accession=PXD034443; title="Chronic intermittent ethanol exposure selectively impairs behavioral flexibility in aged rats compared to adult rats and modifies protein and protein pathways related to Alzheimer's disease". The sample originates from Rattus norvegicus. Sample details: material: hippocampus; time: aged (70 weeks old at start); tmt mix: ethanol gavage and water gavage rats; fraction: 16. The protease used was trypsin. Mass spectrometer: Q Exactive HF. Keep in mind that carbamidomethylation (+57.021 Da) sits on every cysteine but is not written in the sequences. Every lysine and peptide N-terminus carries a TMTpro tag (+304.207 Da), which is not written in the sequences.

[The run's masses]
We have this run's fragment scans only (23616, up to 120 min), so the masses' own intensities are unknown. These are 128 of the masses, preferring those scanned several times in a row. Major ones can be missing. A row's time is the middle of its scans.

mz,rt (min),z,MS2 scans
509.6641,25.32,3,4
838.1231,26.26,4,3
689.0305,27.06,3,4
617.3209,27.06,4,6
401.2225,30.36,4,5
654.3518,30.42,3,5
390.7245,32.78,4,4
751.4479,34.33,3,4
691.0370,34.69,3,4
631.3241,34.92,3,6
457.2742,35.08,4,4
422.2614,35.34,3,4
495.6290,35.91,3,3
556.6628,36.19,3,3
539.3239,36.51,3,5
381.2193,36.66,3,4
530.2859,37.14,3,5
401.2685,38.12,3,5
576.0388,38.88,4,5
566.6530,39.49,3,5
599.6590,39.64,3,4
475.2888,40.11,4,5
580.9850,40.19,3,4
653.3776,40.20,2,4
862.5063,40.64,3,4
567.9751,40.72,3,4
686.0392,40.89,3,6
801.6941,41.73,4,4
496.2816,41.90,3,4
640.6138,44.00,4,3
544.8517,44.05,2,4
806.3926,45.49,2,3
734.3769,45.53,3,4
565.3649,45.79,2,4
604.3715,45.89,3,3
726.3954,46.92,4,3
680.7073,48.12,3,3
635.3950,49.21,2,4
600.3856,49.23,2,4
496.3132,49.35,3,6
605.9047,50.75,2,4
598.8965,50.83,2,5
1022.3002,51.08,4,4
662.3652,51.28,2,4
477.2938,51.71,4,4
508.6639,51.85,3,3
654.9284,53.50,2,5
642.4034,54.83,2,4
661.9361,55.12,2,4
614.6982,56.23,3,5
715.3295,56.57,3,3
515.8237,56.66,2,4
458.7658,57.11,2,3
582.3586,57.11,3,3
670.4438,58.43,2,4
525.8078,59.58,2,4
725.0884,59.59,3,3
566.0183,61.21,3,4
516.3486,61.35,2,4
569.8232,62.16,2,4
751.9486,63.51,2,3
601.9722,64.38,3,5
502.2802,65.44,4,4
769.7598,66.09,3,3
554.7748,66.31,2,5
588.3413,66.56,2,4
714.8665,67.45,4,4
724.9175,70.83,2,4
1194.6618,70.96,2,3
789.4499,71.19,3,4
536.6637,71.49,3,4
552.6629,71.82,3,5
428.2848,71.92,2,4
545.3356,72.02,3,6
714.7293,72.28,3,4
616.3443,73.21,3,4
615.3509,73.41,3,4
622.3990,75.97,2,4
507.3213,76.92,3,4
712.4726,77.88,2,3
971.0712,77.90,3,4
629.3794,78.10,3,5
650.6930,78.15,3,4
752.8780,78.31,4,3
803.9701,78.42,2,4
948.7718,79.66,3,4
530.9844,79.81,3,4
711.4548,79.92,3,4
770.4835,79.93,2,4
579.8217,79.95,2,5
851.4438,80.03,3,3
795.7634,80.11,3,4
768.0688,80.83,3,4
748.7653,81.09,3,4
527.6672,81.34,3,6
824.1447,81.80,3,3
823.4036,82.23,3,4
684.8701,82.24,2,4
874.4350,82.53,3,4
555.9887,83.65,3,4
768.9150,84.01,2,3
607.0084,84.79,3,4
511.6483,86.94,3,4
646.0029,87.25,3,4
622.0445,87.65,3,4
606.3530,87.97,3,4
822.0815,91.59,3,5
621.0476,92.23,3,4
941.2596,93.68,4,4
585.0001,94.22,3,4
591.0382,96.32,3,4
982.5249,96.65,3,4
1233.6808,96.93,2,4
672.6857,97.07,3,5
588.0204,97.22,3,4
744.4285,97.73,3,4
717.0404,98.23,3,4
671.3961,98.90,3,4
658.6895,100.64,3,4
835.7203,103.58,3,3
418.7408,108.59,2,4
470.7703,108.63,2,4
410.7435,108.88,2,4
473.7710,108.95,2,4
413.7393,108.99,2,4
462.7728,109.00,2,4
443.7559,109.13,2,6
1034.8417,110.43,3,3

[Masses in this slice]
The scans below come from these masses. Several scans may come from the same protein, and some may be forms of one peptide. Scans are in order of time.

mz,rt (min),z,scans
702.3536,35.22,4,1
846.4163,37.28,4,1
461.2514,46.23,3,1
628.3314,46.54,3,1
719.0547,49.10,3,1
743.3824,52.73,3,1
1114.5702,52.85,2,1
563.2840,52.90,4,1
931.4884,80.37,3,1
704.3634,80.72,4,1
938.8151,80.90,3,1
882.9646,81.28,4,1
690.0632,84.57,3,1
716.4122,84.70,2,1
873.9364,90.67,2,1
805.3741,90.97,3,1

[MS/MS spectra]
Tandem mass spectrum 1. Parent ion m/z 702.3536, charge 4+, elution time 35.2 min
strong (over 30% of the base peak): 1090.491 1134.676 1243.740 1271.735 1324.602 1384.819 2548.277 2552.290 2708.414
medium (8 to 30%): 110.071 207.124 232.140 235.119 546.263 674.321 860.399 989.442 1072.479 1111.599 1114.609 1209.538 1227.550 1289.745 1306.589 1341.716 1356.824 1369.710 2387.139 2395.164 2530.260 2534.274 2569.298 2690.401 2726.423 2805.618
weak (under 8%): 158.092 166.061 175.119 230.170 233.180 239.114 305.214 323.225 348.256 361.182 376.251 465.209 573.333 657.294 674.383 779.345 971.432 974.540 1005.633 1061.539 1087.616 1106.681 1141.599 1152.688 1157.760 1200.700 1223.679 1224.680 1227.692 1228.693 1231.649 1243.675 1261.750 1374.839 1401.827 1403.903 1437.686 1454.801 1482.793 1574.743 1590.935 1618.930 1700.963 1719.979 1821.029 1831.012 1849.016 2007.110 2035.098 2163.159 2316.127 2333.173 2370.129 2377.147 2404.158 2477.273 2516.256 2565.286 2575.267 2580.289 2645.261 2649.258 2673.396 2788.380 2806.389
Sequences that fit:
1. AAGS[+79.9663]KEHLPHTEWQGQEGR | 90%
Ions assigned:
ion	m/z
imm. H	110.071
y1-NH3	158.092
y1	175.119
internal PH-CO	207.124
y2	232.140
internal PH	235.119
internal HT	239.114
cleaved tag	305.214
a1	348.256
y3	361.182
b1	376.251
internal PHTE	465.209
y5	546.263
b4-H3PO4	573.333
y6-NH3	657.294
y6	674.321
internal PHTEWQ	779.345
y7	860.399
y8-H2O	971.432
y8	989.442
b5-H3PO4	1005.633
y9-H2O	1072.479
y9	1090.491
b6-H3PO4	1134.676
y10-H2O	1209.538
y10	1227.550
b7-H3PO4	1271.735
y11-H2O	1306.589
y11	1324.602
a7	1341.716
b7	1369.710
b8-H3PO4	1384.819
y12	1437.686
a8	1454.801
b8	1482.793
y13	1574.743
b10-H3PO4	1618.930
b11-H3PO4	1719.979
b12-H3PO4	1849.016
b13-H3PO4	2035.098
b14-H3PO4	2163.159
y18-H3PO4	2333.173
b17-H3PO4	2477.273
b17	2575.267
parent	2806.389

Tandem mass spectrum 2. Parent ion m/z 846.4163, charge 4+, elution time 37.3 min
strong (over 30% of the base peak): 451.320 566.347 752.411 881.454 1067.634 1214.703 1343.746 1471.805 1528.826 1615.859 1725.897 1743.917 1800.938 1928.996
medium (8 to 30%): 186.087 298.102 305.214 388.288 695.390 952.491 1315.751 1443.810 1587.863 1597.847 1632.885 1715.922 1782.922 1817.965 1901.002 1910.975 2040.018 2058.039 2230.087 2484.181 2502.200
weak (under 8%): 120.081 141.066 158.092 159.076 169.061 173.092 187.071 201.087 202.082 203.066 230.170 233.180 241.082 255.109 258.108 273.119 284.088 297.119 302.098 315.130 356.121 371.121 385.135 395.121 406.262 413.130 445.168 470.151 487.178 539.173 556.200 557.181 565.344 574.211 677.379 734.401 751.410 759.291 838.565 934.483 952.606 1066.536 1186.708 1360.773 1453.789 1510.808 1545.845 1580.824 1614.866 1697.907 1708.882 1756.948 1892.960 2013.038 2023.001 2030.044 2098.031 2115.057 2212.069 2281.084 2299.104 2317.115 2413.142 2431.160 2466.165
Sequences that fit:
1. TKNDFEQGSQGQEGDSNAEGEDK | 99%
Ions assigned:
ion	m/z
imm. F	120.081
internal QG-CO	158.092
internal EG-CO	159.076
internal EG-H2O	169.061
internal AE-CO	173.092
internal QG	186.087
internal EG	187.071
internal AE	201.087
internal SN	202.082
internal DS	203.066
internal QGS-H2O	255.109
internal EQ	258.108
internal QGS	273.119
internal EGD-H2O	284.088
internal EQG-H2O	297.119
internal EGD	302.098
cleaved tag	305.214
internal EQG	315.130
b1	406.262
y1	451.320
y2	566.347
y3-H2O	677.379
y3	695.390
y4-H2O	734.401
y4	752.411
b2	838.565
y5	881.454
y6-H2O	934.483
y6	952.491
b3	952.606
y7	1066.536
b4	1067.634
a5	1186.708
b5	1214.703
a6	1315.751
b6	1343.746
a7	1443.810
b7-H2O	1453.789
b7	1471.805
b8-H2O	1510.808
b8	1528.826
a9	1587.863
b9-H2O	1597.847
b9	1615.859
a10	1715.922
b10-H2O	1725.897
b10	1743.917
b11-H2O	1782.922
b11	1800.938
a12	1901.002
b12-H2O	1910.975
b12	1928.996
a13	2030.044
b13-H2O	2040.018
b13	2058.039
b14-NH3	2098.031
b14	2115.057
b15-H2O	2212.069
b15	2230.087
b16-H2O	2299.104
b16	2317.115
b17-H2O	2413.142
b17	2431.160
b18-H2O	2484.181
b18	2502.200

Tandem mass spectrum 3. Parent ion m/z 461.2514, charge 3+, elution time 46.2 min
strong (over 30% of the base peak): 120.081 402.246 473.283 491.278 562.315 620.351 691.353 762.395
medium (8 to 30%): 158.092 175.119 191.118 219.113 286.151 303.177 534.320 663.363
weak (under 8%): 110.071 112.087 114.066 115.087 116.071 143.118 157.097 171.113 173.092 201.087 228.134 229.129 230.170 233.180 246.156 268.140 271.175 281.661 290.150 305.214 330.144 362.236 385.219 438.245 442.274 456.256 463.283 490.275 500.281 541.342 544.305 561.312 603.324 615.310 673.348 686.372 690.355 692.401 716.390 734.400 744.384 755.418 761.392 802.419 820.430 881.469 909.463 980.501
Sequences that fit:
1. GEAEAFAVGAR | 99%
Ions assigned:
ion	m/z
imm. R-NH3	112.087
imm. F	120.081
internal AV-CO	143.118
internal VG	157.097
y1-NH3	158.092
internal AV	171.113
internal EA-CO	173.092
y1	175.119
internal AF-CO	191.118
internal EA	201.087
internal AF	219.113
internal AVG	228.134
y2-NH3	229.129
y2	246.156
y3-NH3	286.151
internal AFA	290.150
y3	303.177
cleaved tag	305.214
b1	362.236
y4-NH3	385.219
y4	402.246
y5-NH3	456.256
a2	463.283
y5	473.283
b2	491.278
a3	534.320
b3-H2O	544.305
b3	562.315
y6-NH3	603.324
y6	620.351
a4	663.363
b4-H2O	673.348
b4	691.353
a5	734.400
b5-H2O	744.384
b5	762.395
y8-H2O	802.419
y8	820.430
a6	881.469
b6	909.463
b7	980.501

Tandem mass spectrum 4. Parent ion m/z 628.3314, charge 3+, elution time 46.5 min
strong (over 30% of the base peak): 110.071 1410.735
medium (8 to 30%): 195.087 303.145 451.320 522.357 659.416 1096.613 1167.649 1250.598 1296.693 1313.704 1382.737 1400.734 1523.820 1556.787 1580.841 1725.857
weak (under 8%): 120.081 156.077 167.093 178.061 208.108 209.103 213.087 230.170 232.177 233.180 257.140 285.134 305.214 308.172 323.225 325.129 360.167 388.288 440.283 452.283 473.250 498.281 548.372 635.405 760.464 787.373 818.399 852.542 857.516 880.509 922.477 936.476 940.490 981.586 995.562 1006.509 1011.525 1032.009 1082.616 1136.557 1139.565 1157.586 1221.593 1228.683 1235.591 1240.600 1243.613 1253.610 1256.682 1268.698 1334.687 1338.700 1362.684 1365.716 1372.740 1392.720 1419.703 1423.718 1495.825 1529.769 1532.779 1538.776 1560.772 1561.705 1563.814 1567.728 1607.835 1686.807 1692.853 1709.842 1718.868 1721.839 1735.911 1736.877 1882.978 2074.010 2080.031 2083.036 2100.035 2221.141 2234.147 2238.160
Sequences that fit:
1. KDEDAENLGHF | 99%
Ions assigned:
ion	m/z
imm. H	110.071
imm. F	120.081
internal GH-CO	167.093
internal GH	195.087
y2-H2O	285.134
y2	303.145
cleaved tag	305.214
internal LGH	308.172
y3	360.167
y4	473.250
y7	787.373
b2	852.542
b3	981.586
b4	1096.613
b5	1167.649
a6	1268.698
b6	1296.693
a7	1382.737
b7-H2O	1392.720
b7	1410.735
a8	1495.825
b8	1523.820
b9-NH3	1563.814
b9	1580.841
parent	1882.978

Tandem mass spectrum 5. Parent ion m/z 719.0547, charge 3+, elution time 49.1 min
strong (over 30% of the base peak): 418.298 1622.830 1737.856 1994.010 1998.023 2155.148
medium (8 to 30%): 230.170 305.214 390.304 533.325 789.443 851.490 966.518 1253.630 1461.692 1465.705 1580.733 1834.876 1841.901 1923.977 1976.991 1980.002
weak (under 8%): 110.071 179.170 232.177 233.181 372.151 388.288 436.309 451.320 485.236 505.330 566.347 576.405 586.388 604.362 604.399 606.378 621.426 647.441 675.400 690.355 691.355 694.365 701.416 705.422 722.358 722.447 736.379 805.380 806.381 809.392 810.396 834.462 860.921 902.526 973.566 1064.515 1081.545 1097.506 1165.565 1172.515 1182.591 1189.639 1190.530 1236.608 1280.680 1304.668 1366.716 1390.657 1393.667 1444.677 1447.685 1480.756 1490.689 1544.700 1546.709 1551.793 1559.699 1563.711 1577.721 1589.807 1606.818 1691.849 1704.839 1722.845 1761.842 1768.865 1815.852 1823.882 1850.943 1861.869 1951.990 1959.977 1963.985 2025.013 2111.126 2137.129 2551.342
Sequences that fit:
1. IN[+0.9840]AANIATDDERDK | 99%
Ions assigned:
ion	m/z
cleaved tag	305.214
internal N[+0.9840]AAN	372.151
a1	390.304
b1	418.298
y1	451.320
a2	505.330
b2	533.325
y2	566.347
b3	604.362
b4	675.400
y3-NH3	705.422
y3	722.447
b5	789.443
y4-NH3	834.462
y4	851.490
y13-NH3^2+	860.921
b6	902.526
y5	966.518
b7	973.566
y6-NH3	1064.515
y6	1081.545
y7-NH3	1165.565
y7	1182.591
b9	1189.639
y8-NH3	1236.608
y8	1253.630
b10	1304.668
y9	1366.716
y10	1480.756
y11	1551.793
b12	1589.807
y12	1622.830
b13	1704.839
y13	1737.856
parent	2155.148

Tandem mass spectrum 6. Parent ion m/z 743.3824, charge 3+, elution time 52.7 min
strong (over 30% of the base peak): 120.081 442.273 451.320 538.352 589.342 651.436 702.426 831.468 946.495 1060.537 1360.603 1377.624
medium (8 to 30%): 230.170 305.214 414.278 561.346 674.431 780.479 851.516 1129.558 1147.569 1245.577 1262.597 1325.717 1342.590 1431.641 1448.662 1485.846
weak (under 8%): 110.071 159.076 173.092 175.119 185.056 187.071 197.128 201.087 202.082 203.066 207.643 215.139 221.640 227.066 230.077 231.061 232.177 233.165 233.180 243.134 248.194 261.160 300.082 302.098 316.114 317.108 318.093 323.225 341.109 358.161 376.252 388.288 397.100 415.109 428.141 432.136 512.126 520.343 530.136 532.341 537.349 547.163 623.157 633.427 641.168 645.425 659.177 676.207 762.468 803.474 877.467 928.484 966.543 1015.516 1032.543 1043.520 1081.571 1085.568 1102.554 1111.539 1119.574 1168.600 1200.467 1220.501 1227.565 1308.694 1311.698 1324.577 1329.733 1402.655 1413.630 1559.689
Sequences that fit:
1. HFLEDNSDDAELSK | 99%
Ions assigned:
ion	m/z
imm. H	110.071
imm. F	120.081
internal DA-CO	159.076
internal AE-CO	173.092
internal SD-H2O	185.056
internal DA	187.071
internal AE	201.087
internal NS	202.082
internal SD	203.066
internal LE-CO	215.139
b1^2+	221.640
internal DN	230.077
internal DD	231.061
internal FL-CO	233.165
internal LE	243.134
internal FL	261.160
internal SDD-H2O	300.082
internal DDA	302.098
cleaved tag	305.214
internal DAE	316.114
internal DNS	317.108
internal SDD	318.093
internal LED	358.161
a1	414.278
internal DNSD	432.136
b1	442.273
y1	451.320
y2-H2O	520.343
y2	538.352
a2	561.346
b2	589.342
y3-H2O	633.427
y3	651.436
a3	674.431
b3	702.426
y4-H2O	762.468
y4	780.479
a4	803.474
b4	831.468
y5	851.516
b5-H2O	928.484
b5	946.495
y6	966.543
a6	1032.543
b6-NH3	1043.520
b6	1060.537
y7	1081.571
a7	1119.574
b7-H2O	1129.558
b7	1147.569
y8	1168.600
b8-NH3	1245.577
b8	1262.597
b9-NH3	1360.603
b9	1377.624
b10-NH3	1431.641
b10	1448.662
b11-H2O	1559.689

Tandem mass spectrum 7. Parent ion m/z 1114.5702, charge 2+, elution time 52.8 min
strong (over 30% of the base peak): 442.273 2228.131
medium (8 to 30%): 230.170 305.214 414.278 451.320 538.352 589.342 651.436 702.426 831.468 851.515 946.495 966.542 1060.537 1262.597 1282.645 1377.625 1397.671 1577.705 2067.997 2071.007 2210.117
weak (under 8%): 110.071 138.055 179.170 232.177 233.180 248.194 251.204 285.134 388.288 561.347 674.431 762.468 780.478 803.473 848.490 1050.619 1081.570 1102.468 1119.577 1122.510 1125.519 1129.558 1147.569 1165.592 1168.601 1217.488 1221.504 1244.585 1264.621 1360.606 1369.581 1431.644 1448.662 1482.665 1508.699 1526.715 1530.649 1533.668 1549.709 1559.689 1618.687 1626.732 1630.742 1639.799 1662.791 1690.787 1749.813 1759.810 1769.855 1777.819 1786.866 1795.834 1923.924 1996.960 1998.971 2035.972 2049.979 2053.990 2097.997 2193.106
Same neutral mass as scan 6, in a different charge state and at about the same time. The peaks in common include that scan's y1, y2, y3, y4, y5, y6, y7 and y8.
Sequences that fit:
1. HFLEDNSDDAELSK | 99%
Ions assigned:
ion	m/z
imm. H	110.071
cleaved tag	305.214
a1	414.278
b1	442.273
y1	451.320
y2	538.352
a2	561.347
b2	589.342
y3	651.436
a3	674.431
b3	702.426
y4-H2O	762.468
y4	780.478
a4	803.473
b4	831.468
y5	851.515
b5	946.495
y6	966.542
b6	1060.537
y7	1081.570
a7	1119.577
b7-H2O	1129.558
b7	1147.569
y8	1168.601
b8-H2O	1244.585
b8	1262.597
y9	1282.645
b9-NH3	1360.606
b9	1377.625
y10	1397.671
b10-NH3	1431.644
b10	1448.662
y11-H2O	1508.699
y11	1526.715
a11	1549.709
b11-H2O	1559.689
b11	1577.705
y12	1639.799
a12	1662.791
b12	1690.787
b13-H2O	1759.810
y13-NH3	1769.855
b13	1777.819
y13	1786.866
parent	2228.131

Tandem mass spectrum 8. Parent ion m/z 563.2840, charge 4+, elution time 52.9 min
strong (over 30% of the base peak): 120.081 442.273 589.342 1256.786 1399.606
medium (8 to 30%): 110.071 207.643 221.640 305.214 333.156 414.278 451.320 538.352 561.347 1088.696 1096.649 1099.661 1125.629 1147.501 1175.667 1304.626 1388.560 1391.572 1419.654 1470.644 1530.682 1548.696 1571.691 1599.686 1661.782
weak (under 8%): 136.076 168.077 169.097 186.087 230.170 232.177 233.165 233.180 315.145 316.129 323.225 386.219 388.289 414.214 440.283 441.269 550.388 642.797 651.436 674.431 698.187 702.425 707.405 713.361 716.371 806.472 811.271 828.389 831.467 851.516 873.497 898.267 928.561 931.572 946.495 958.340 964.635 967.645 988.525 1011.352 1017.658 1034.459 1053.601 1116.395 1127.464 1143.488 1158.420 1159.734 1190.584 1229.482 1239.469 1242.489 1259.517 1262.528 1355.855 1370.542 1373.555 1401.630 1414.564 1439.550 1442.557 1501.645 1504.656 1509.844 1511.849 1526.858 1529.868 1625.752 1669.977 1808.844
Compared with scan 7, the neutral mass is about 21.98 Da heavier. Recurring here: scan 7's b2, b3, b4, b5, y1, y2, y3 and y5. Moved by the same mass: scan 7's b9 to 1399.606, b10 to 1470.644, b11 to 1599.686, y6 to 988.525, y8 to 1190.584.
Sequences that fit:
1. HFLEDNSDDAELSK with a sodium ion in place of a proton (+21.982 Da); the site is not settled | 90%
Ions assigned:
ion	m/z
imm. H	110.071
imm. F	120.081
b1^2+	221.640
cleaved tag	305.214
a1	414.278
b1	442.273
y1	451.320
y2	538.352
a2	561.347
b2	589.342
y3	651.436
a3	674.431
b3	702.425
b4	831.467
y5	851.516
b5	946.495
y6	988.525
y8	1190.584
y9	1304.626
b9	1399.606
y10-H2O	1401.630
y10	1419.654
b10	1470.644
y11-H2O	1530.682
y11	1548.696
a11	1571.691
b11	1599.686
y12	1661.782
y13	1808.844

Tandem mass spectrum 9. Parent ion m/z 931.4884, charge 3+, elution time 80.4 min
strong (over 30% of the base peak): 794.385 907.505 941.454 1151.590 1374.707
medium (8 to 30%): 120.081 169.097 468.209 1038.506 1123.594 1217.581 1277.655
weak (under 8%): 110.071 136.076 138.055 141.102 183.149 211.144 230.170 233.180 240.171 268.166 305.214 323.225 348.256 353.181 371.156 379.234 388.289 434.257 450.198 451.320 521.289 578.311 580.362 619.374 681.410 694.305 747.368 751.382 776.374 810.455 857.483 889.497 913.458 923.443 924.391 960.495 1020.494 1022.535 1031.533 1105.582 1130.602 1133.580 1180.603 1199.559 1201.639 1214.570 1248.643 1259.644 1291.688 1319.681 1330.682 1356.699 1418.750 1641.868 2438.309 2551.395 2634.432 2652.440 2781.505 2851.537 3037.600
Sequences that fit:
1. ESGTDFPIPAVPPGTDPETEK | 99%
Ions assigned:
ion	m/z
imm. F	120.081
internal PA-CO	141.102
internal PA	169.097
internal PI-CO	183.149
internal PI	211.144
internal PAV	268.166
cleaved tag	305.214
internal PPGT	353.181
internal PGTD	371.156
internal PIPA	379.234
b1	434.257
y1	451.320
internal PPGTD	468.209
b2	521.289
b3	578.311
y2	580.362
y3	681.410
b5-H2O	776.374
b5	794.385
y4	810.455
y5-H2O	889.497
y5	907.505
a6	913.458
b6-H2O	923.443
b6	941.454
b7-H2O	1020.494
y6	1022.535
b7	1038.506
a8	1123.594
b8-H2O	1133.580
b8	1151.590
y8	1180.603
b9	1248.643
y9-H2O	1259.644
y9	1277.655
a10	1291.688
b10	1319.681
y10-H2O	1356.699
y10	1374.707
b11	1418.750
y13	1641.868

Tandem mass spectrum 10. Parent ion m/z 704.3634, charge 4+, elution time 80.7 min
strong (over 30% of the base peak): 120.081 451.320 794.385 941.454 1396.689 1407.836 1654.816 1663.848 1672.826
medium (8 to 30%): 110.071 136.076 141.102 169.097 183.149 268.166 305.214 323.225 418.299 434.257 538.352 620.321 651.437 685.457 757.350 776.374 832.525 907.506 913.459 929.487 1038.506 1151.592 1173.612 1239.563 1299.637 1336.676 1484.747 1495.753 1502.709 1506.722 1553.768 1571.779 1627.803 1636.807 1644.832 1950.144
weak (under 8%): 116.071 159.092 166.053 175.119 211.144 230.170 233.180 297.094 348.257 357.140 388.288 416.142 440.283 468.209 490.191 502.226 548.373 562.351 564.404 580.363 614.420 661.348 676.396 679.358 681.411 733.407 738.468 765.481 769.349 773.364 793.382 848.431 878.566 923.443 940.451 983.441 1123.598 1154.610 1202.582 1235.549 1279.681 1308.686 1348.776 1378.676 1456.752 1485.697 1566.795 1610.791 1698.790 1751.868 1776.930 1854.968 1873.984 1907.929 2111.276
Relative to scan 9, the neutral mass is about 21.98 Da heavier. Recurring here: that scan's b5, b6, b7, b8, y1, y2, y3 and y5. Moved by the same mass: scan 9's y8 to 1202.582, y9 to 1299.637, y10 to 1396.689, y13 to 1663.848.
Sequences that fit:
1. ESGTDFPIPAVPPGTDPETEK + a sodium ion in place of a proton (+21.982 Da) (site open) | 90%
Ions assigned:
ion	m/z
imm. F	120.081
internal PA-CO	141.102
internal PA	169.097
internal PI-CO	183.149
internal PI	211.144
internal PAV	268.166
cleaved tag	305.214
b1	434.257
y1	451.320
internal PPGTD[+21.9819]	490.191
y2-H2O	562.351
y2	580.363
b4-H2O	661.348
b4	679.358
y3	681.411
b5-H2O	776.374
b5	794.385
y5	907.506
a6	913.459
b6-H2O	923.443
b6	941.454
b7	1038.506
a8	1123.598
b8	1151.592
y8	1202.582
y9	1299.637
y10-H2O	1378.676
y10	1396.689
y11	1495.753
y12	1566.795
y13	1663.848
y14	1776.930
y15	1873.984
b16	1907.929

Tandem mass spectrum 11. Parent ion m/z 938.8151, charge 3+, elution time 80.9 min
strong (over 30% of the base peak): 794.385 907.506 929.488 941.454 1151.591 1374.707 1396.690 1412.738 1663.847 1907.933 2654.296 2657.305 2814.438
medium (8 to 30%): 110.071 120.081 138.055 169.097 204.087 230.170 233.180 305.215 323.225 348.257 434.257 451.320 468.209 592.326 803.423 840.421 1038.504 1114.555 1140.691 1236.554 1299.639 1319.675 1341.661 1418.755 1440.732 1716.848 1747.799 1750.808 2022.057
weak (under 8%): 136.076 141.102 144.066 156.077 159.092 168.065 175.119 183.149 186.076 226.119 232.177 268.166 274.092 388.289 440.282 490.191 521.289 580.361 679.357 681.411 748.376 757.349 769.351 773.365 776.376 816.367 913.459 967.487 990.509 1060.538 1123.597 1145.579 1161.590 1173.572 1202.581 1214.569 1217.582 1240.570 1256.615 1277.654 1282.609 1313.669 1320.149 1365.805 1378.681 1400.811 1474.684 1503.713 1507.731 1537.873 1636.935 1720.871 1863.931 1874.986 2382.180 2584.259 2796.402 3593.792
Same neutral mass as scan 10, in a different charge state and at about the same time. Shared peaks include that scan's y1, y2, y3, y5, y8, y9, y10 and y13.
Sequences that fit:
1. ESGTDFPIPAVPPGTDPETEK with a sodium ion in place of a proton (+21.982 Da) (unlocalised) | 90%
Ions assigned:
ion	m/z
imm. F	120.081
internal PAV	268.166
cleaved tag	305.215
b1	434.257
y1	451.320
internal PPGTD[+21.9819]	490.191
b2	521.289
y2	580.361
b4	679.357
y3	681.411
y11^2+	748.376
b5-H2O	776.376
b5	794.385
y5	907.506
a6	913.459
b6	941.454
b7	1038.504
a8	1123.597
b8	1151.591
y8	1202.581
y9-NH3	1282.609
y9	1299.639
b10	1319.675
y10-H2O	1378.681
y10	1396.690
b11	1418.755
y13	1663.847
b16	1907.933
parent	2814.438

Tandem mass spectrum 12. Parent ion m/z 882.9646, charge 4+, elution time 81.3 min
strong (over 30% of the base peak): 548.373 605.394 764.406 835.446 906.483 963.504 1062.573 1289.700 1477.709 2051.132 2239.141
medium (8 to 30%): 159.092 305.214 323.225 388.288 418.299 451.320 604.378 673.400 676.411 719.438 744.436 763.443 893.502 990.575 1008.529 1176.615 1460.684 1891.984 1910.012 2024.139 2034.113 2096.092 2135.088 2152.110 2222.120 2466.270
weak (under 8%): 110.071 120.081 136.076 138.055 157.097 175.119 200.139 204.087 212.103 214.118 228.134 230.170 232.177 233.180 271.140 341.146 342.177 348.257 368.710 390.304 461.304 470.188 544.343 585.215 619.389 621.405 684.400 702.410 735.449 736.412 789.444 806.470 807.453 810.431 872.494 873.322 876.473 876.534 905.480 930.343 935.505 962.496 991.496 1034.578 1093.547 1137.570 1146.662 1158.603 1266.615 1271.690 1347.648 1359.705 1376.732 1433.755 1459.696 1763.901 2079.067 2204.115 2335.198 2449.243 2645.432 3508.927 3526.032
Sequences that fit:
1. LWCAAGVNLSGWKPNEEDSSNGPK | 99%
Ions assigned:
ion	m/z
internal GV	157.097
imm. W	159.092
internal NL-CO	200.139
internal PN	212.103
internal VN	214.118
internal NL	228.134
internal GVN	271.140
cleaved tag	305.214
internal PNE	341.146
internal AGVN	342.177
a1	390.304
b1	418.299
y1	451.320
internal PNEE	470.188
y2	548.373
internal PNEED	585.215
b2	604.378
y3	605.394
internal WK	619.389
internal GWK	676.411
y4-NH3	702.410
y4	719.438
a3	736.412
internal SGWK	763.443
b3	764.406
y5-NH3	789.444
y5	806.470
a4	807.453
b4	835.446
y6-NH3	876.473
y6	893.502
b5	906.483
a6	935.505
b6	963.504
y7-NH3	991.496
y7	1008.529
a7	1034.578
b7	1062.573
y8	1137.570
b8-H2O	1158.603
b8	1176.615
y9	1266.615
b9-H2O	1271.690
b9	1289.700
b10-NH3	1359.705
b10	1376.732
b11	1433.755
y11-H2O	1459.696
y11-NH3	1460.684
y11	1477.709
y12-H2O	1891.984
y12	1910.012
b13-H2O	2034.113
y13-NH3	2079.067
y13	2096.092
y14-H2O	2135.088
y15-H2O	2222.120
y16-H2O	2335.198
y17-H2O	2449.243

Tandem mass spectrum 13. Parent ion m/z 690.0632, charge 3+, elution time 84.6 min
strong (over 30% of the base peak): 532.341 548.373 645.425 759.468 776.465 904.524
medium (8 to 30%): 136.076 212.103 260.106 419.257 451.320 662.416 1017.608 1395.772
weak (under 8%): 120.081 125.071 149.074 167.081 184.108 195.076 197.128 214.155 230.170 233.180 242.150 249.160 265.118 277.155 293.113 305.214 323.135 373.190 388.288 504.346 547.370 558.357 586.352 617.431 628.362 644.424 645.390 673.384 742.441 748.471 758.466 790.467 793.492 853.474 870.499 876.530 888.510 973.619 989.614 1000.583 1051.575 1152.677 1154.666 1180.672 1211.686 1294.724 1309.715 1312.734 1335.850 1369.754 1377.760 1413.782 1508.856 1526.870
Sequences that fit:
1. NILMQLYEPNPK | 99%
Ions assigned:
ion	m/z
imm. Y	136.076
internal PN-CO	184.108
internal PN	212.103
internal QL-CO	214.155
internal QL	242.150
internal LY-CO	249.160
internal MQ	260.106
internal YE-CO	265.118
internal LY	277.155
internal YE	293.113
cleaved tag	305.214
internal LMQ	373.190
b1	419.257
y1	451.320
a2	504.346
b2	532.341
y2	548.373
a3	617.431
y3-NH3	645.390
b3	645.425
y3	662.416
y4-NH3	742.441
a4	748.471
y4	759.468
b4	776.465
y5-H2O	870.499
a5	876.530
y5	888.510
b5	904.524
a6	989.614
b6-NH3	1000.583
b6	1017.608
y6	1051.575
a7	1152.677
b7	1180.672
b8	1309.715

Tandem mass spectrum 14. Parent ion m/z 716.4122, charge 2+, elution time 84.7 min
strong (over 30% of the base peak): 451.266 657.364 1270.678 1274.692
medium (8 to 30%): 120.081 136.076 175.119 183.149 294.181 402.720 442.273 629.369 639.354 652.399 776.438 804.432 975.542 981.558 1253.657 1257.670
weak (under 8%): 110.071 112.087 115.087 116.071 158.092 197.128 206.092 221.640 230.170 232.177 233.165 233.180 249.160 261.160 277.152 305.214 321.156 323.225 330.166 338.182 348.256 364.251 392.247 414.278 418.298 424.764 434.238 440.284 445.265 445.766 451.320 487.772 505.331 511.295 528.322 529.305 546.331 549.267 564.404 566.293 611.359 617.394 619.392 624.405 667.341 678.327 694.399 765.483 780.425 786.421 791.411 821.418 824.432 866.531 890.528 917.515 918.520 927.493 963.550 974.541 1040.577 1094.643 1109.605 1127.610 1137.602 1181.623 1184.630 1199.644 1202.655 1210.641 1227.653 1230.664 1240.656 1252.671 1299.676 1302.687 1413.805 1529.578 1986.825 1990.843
Sequences that fit:
1. SLFLTDLYR | 99%
Ions assigned:
ion	m/z
imm. R-NH3	112.087
imm. F	120.081
imm. Y	136.076
y1-NH3	158.092
y1	175.119
cleaved tag	305.214
y2-NH3	321.156
internal LTD	330.166
y2	338.182
a1	364.251
b1	392.247
y3-NH3	434.238
y3	451.266
b2	505.331
y4-NH3	549.267
y4	566.293
a3	624.405
b3	652.399
y5	667.341
b4	765.483
y6	780.425
b5	866.531
y7	927.493
b6-H2O	963.550
b6	981.558
y8	1040.577
b7	1094.643

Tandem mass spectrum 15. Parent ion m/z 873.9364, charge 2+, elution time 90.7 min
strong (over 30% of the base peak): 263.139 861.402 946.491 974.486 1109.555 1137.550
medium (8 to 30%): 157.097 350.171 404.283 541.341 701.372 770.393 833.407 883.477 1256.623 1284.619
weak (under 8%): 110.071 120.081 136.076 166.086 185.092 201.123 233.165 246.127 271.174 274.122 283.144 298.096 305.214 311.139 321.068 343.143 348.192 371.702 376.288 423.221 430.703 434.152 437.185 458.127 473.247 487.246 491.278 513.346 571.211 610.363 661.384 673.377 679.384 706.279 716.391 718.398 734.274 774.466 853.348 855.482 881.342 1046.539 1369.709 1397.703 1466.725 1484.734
Sequences that fit:
1. VHCCLYFISPF | 99%
Ions assigned:
ion	m/z
imm. H	110.071
imm. F	120.081
imm. Y	136.076
internal SP-CO	157.097
y1	166.086
internal SP	185.092
internal IS	201.123
internal CL-CO	246.127
y2	263.139
internal CL	274.122
internal YF-CO	283.144
internal HC	298.096
cleaved tag	305.214
internal YF	311.139
internal CC	321.068
internal FIS	348.192
y3	350.171
a1	376.288
b1	404.283
internal CCL	434.152
internal CLY	437.185
internal HCC	458.127
a2	513.346
b2	541.341
internal HCCL	571.211
a3	673.377
b3	701.372
a4	833.407
b4	861.402
a5	946.491
b5	974.486
a6	1109.555
b6	1137.550
a7	1256.623
b7	1284.619
a8	1369.709
b8	1397.703
b9-H2O	1466.725
b9	1484.734

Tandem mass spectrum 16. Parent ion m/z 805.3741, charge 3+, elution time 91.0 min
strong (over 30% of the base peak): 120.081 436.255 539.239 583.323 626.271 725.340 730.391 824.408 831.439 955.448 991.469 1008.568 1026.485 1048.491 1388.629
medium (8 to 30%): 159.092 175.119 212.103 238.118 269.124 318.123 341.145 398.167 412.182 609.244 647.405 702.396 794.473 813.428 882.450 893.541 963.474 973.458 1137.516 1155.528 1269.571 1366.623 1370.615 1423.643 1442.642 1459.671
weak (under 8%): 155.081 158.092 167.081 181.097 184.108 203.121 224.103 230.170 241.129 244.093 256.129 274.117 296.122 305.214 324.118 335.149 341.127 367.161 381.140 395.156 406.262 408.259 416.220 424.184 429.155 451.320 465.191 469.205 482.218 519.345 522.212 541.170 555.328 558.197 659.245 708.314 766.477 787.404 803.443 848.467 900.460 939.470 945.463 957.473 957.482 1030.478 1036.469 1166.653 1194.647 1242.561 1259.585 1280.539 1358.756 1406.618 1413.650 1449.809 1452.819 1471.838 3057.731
Sequences that fit:
1. MFFTCGPNEAMVVSGFCR | 99%
Ions assigned:
ion	m/z
imm. F	120.081
internal GP	155.081
y1-NH3	158.092
y1	175.119
internal PN-CO	184.108
internal PN	212.103
internal NE	244.093
internal GPN	269.124
cleaved tag	305.214
y2-NH3	318.123
y2	335.149
internal PNE	341.145
internal GPNE	398.167
a1	408.259
internal PNEA	412.182
internal CGPN	429.155
b1	436.255
y3-NH3	465.191
y3	482.218
y4-NH3	522.212
y4	539.239
a2	555.328
b2	583.323
y5-NH3	609.244
y5	626.271
a3	702.396
y6-NH3	708.314
y6	725.340
b3	730.391
a4	803.443
b4-H2O	813.428
y7	824.408
b4	831.439
y8	955.448
a5	963.474
b5-H2O	973.458
b5	991.469
y9	1026.485
b6-H2O	1030.478
b6	1048.491
y10-H2O	1137.516
y10	1155.528
b8-NH3	1242.561
b8	1259.585
y11	1269.571
y12	1366.623
b9-H2O	1370.615
b9	1388.629
y13-NH3	1406.618
y13	1423.643
b10-NH3	1442.642
b10	1459.671

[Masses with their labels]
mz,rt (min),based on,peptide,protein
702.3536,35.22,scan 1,AAGS[+79.9663]KEHLPHTEWQGQEGR,Sparcl1
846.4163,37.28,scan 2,TKNDFEQGSQGQEGDSNAEGEDK,Sparcl1
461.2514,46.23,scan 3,GEAEAFAVGAR,Flot1
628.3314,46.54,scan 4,KDEDAENLGHF,Atp1b2
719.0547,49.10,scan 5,IN[+0.9840]AANIATDDERDK,Atp1b2
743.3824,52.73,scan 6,HFLEDNSDDAELSK,Septin4
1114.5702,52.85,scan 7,HFLEDNSDDAELSK,Septin4
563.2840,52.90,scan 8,"HFLEDNSDDAELSK plus a sodium ion in place of a proton (+21.982 Da), site not determined",Septin4
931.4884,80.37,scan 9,ESGTDFPIPAVPPGTDPETEK,Septin4
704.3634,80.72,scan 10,"ESGTDFPIPAVPPGTDPETEK plus a sodium ion in place of a proton (+21.982 Da), site not determined",Septin4
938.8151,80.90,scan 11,ESGTDFPIPAVPPGTDPETEK + a sodium ion in place of a proton (+21.982 Da) (site open),Septin4
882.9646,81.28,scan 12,LWCAAGVNLSGWKPNEEDSSNGPK,Mapk8ip3
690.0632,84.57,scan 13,NILMQLYEPNPK,Sparcl1
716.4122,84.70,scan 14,SLFLTDLYR,Septin4
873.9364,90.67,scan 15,VHCCLYFISPF,Septin4 (or a close relative)
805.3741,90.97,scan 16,MFFTCGPNEAMVVSGFCR,Flot1

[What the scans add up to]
- Scans 1, 2 and 13: 3 peptides of SPARC-like protein 1 (Sparcl1, P24054). These scans cover residues 244-285 and 503-514 of its 634 residues.
- Scans 3 and 16: 2 peptides of Flotillin-1 (Flot1, Q9Z1E1). These scans cover residues 1-18 and 320-330 of its 428 residues.
- Scans 4 and 5: 2 peptides of Sodium/potassium-transporting ATPase subunit beta-2 (Atp1b2, P13638). These scans cover residues 204-214 and 263-276 of its 290 residues.
- Scans 6, 7, 8, 9, 10, 11, 14 and 15: 4 peptides of Septin-4 (Septin4, A0A096MJN4). These scans cover residues 4-17, 144-152, 234-244 and 412-432 of its 459 residues. 1 of the peptides could also come from a close relative.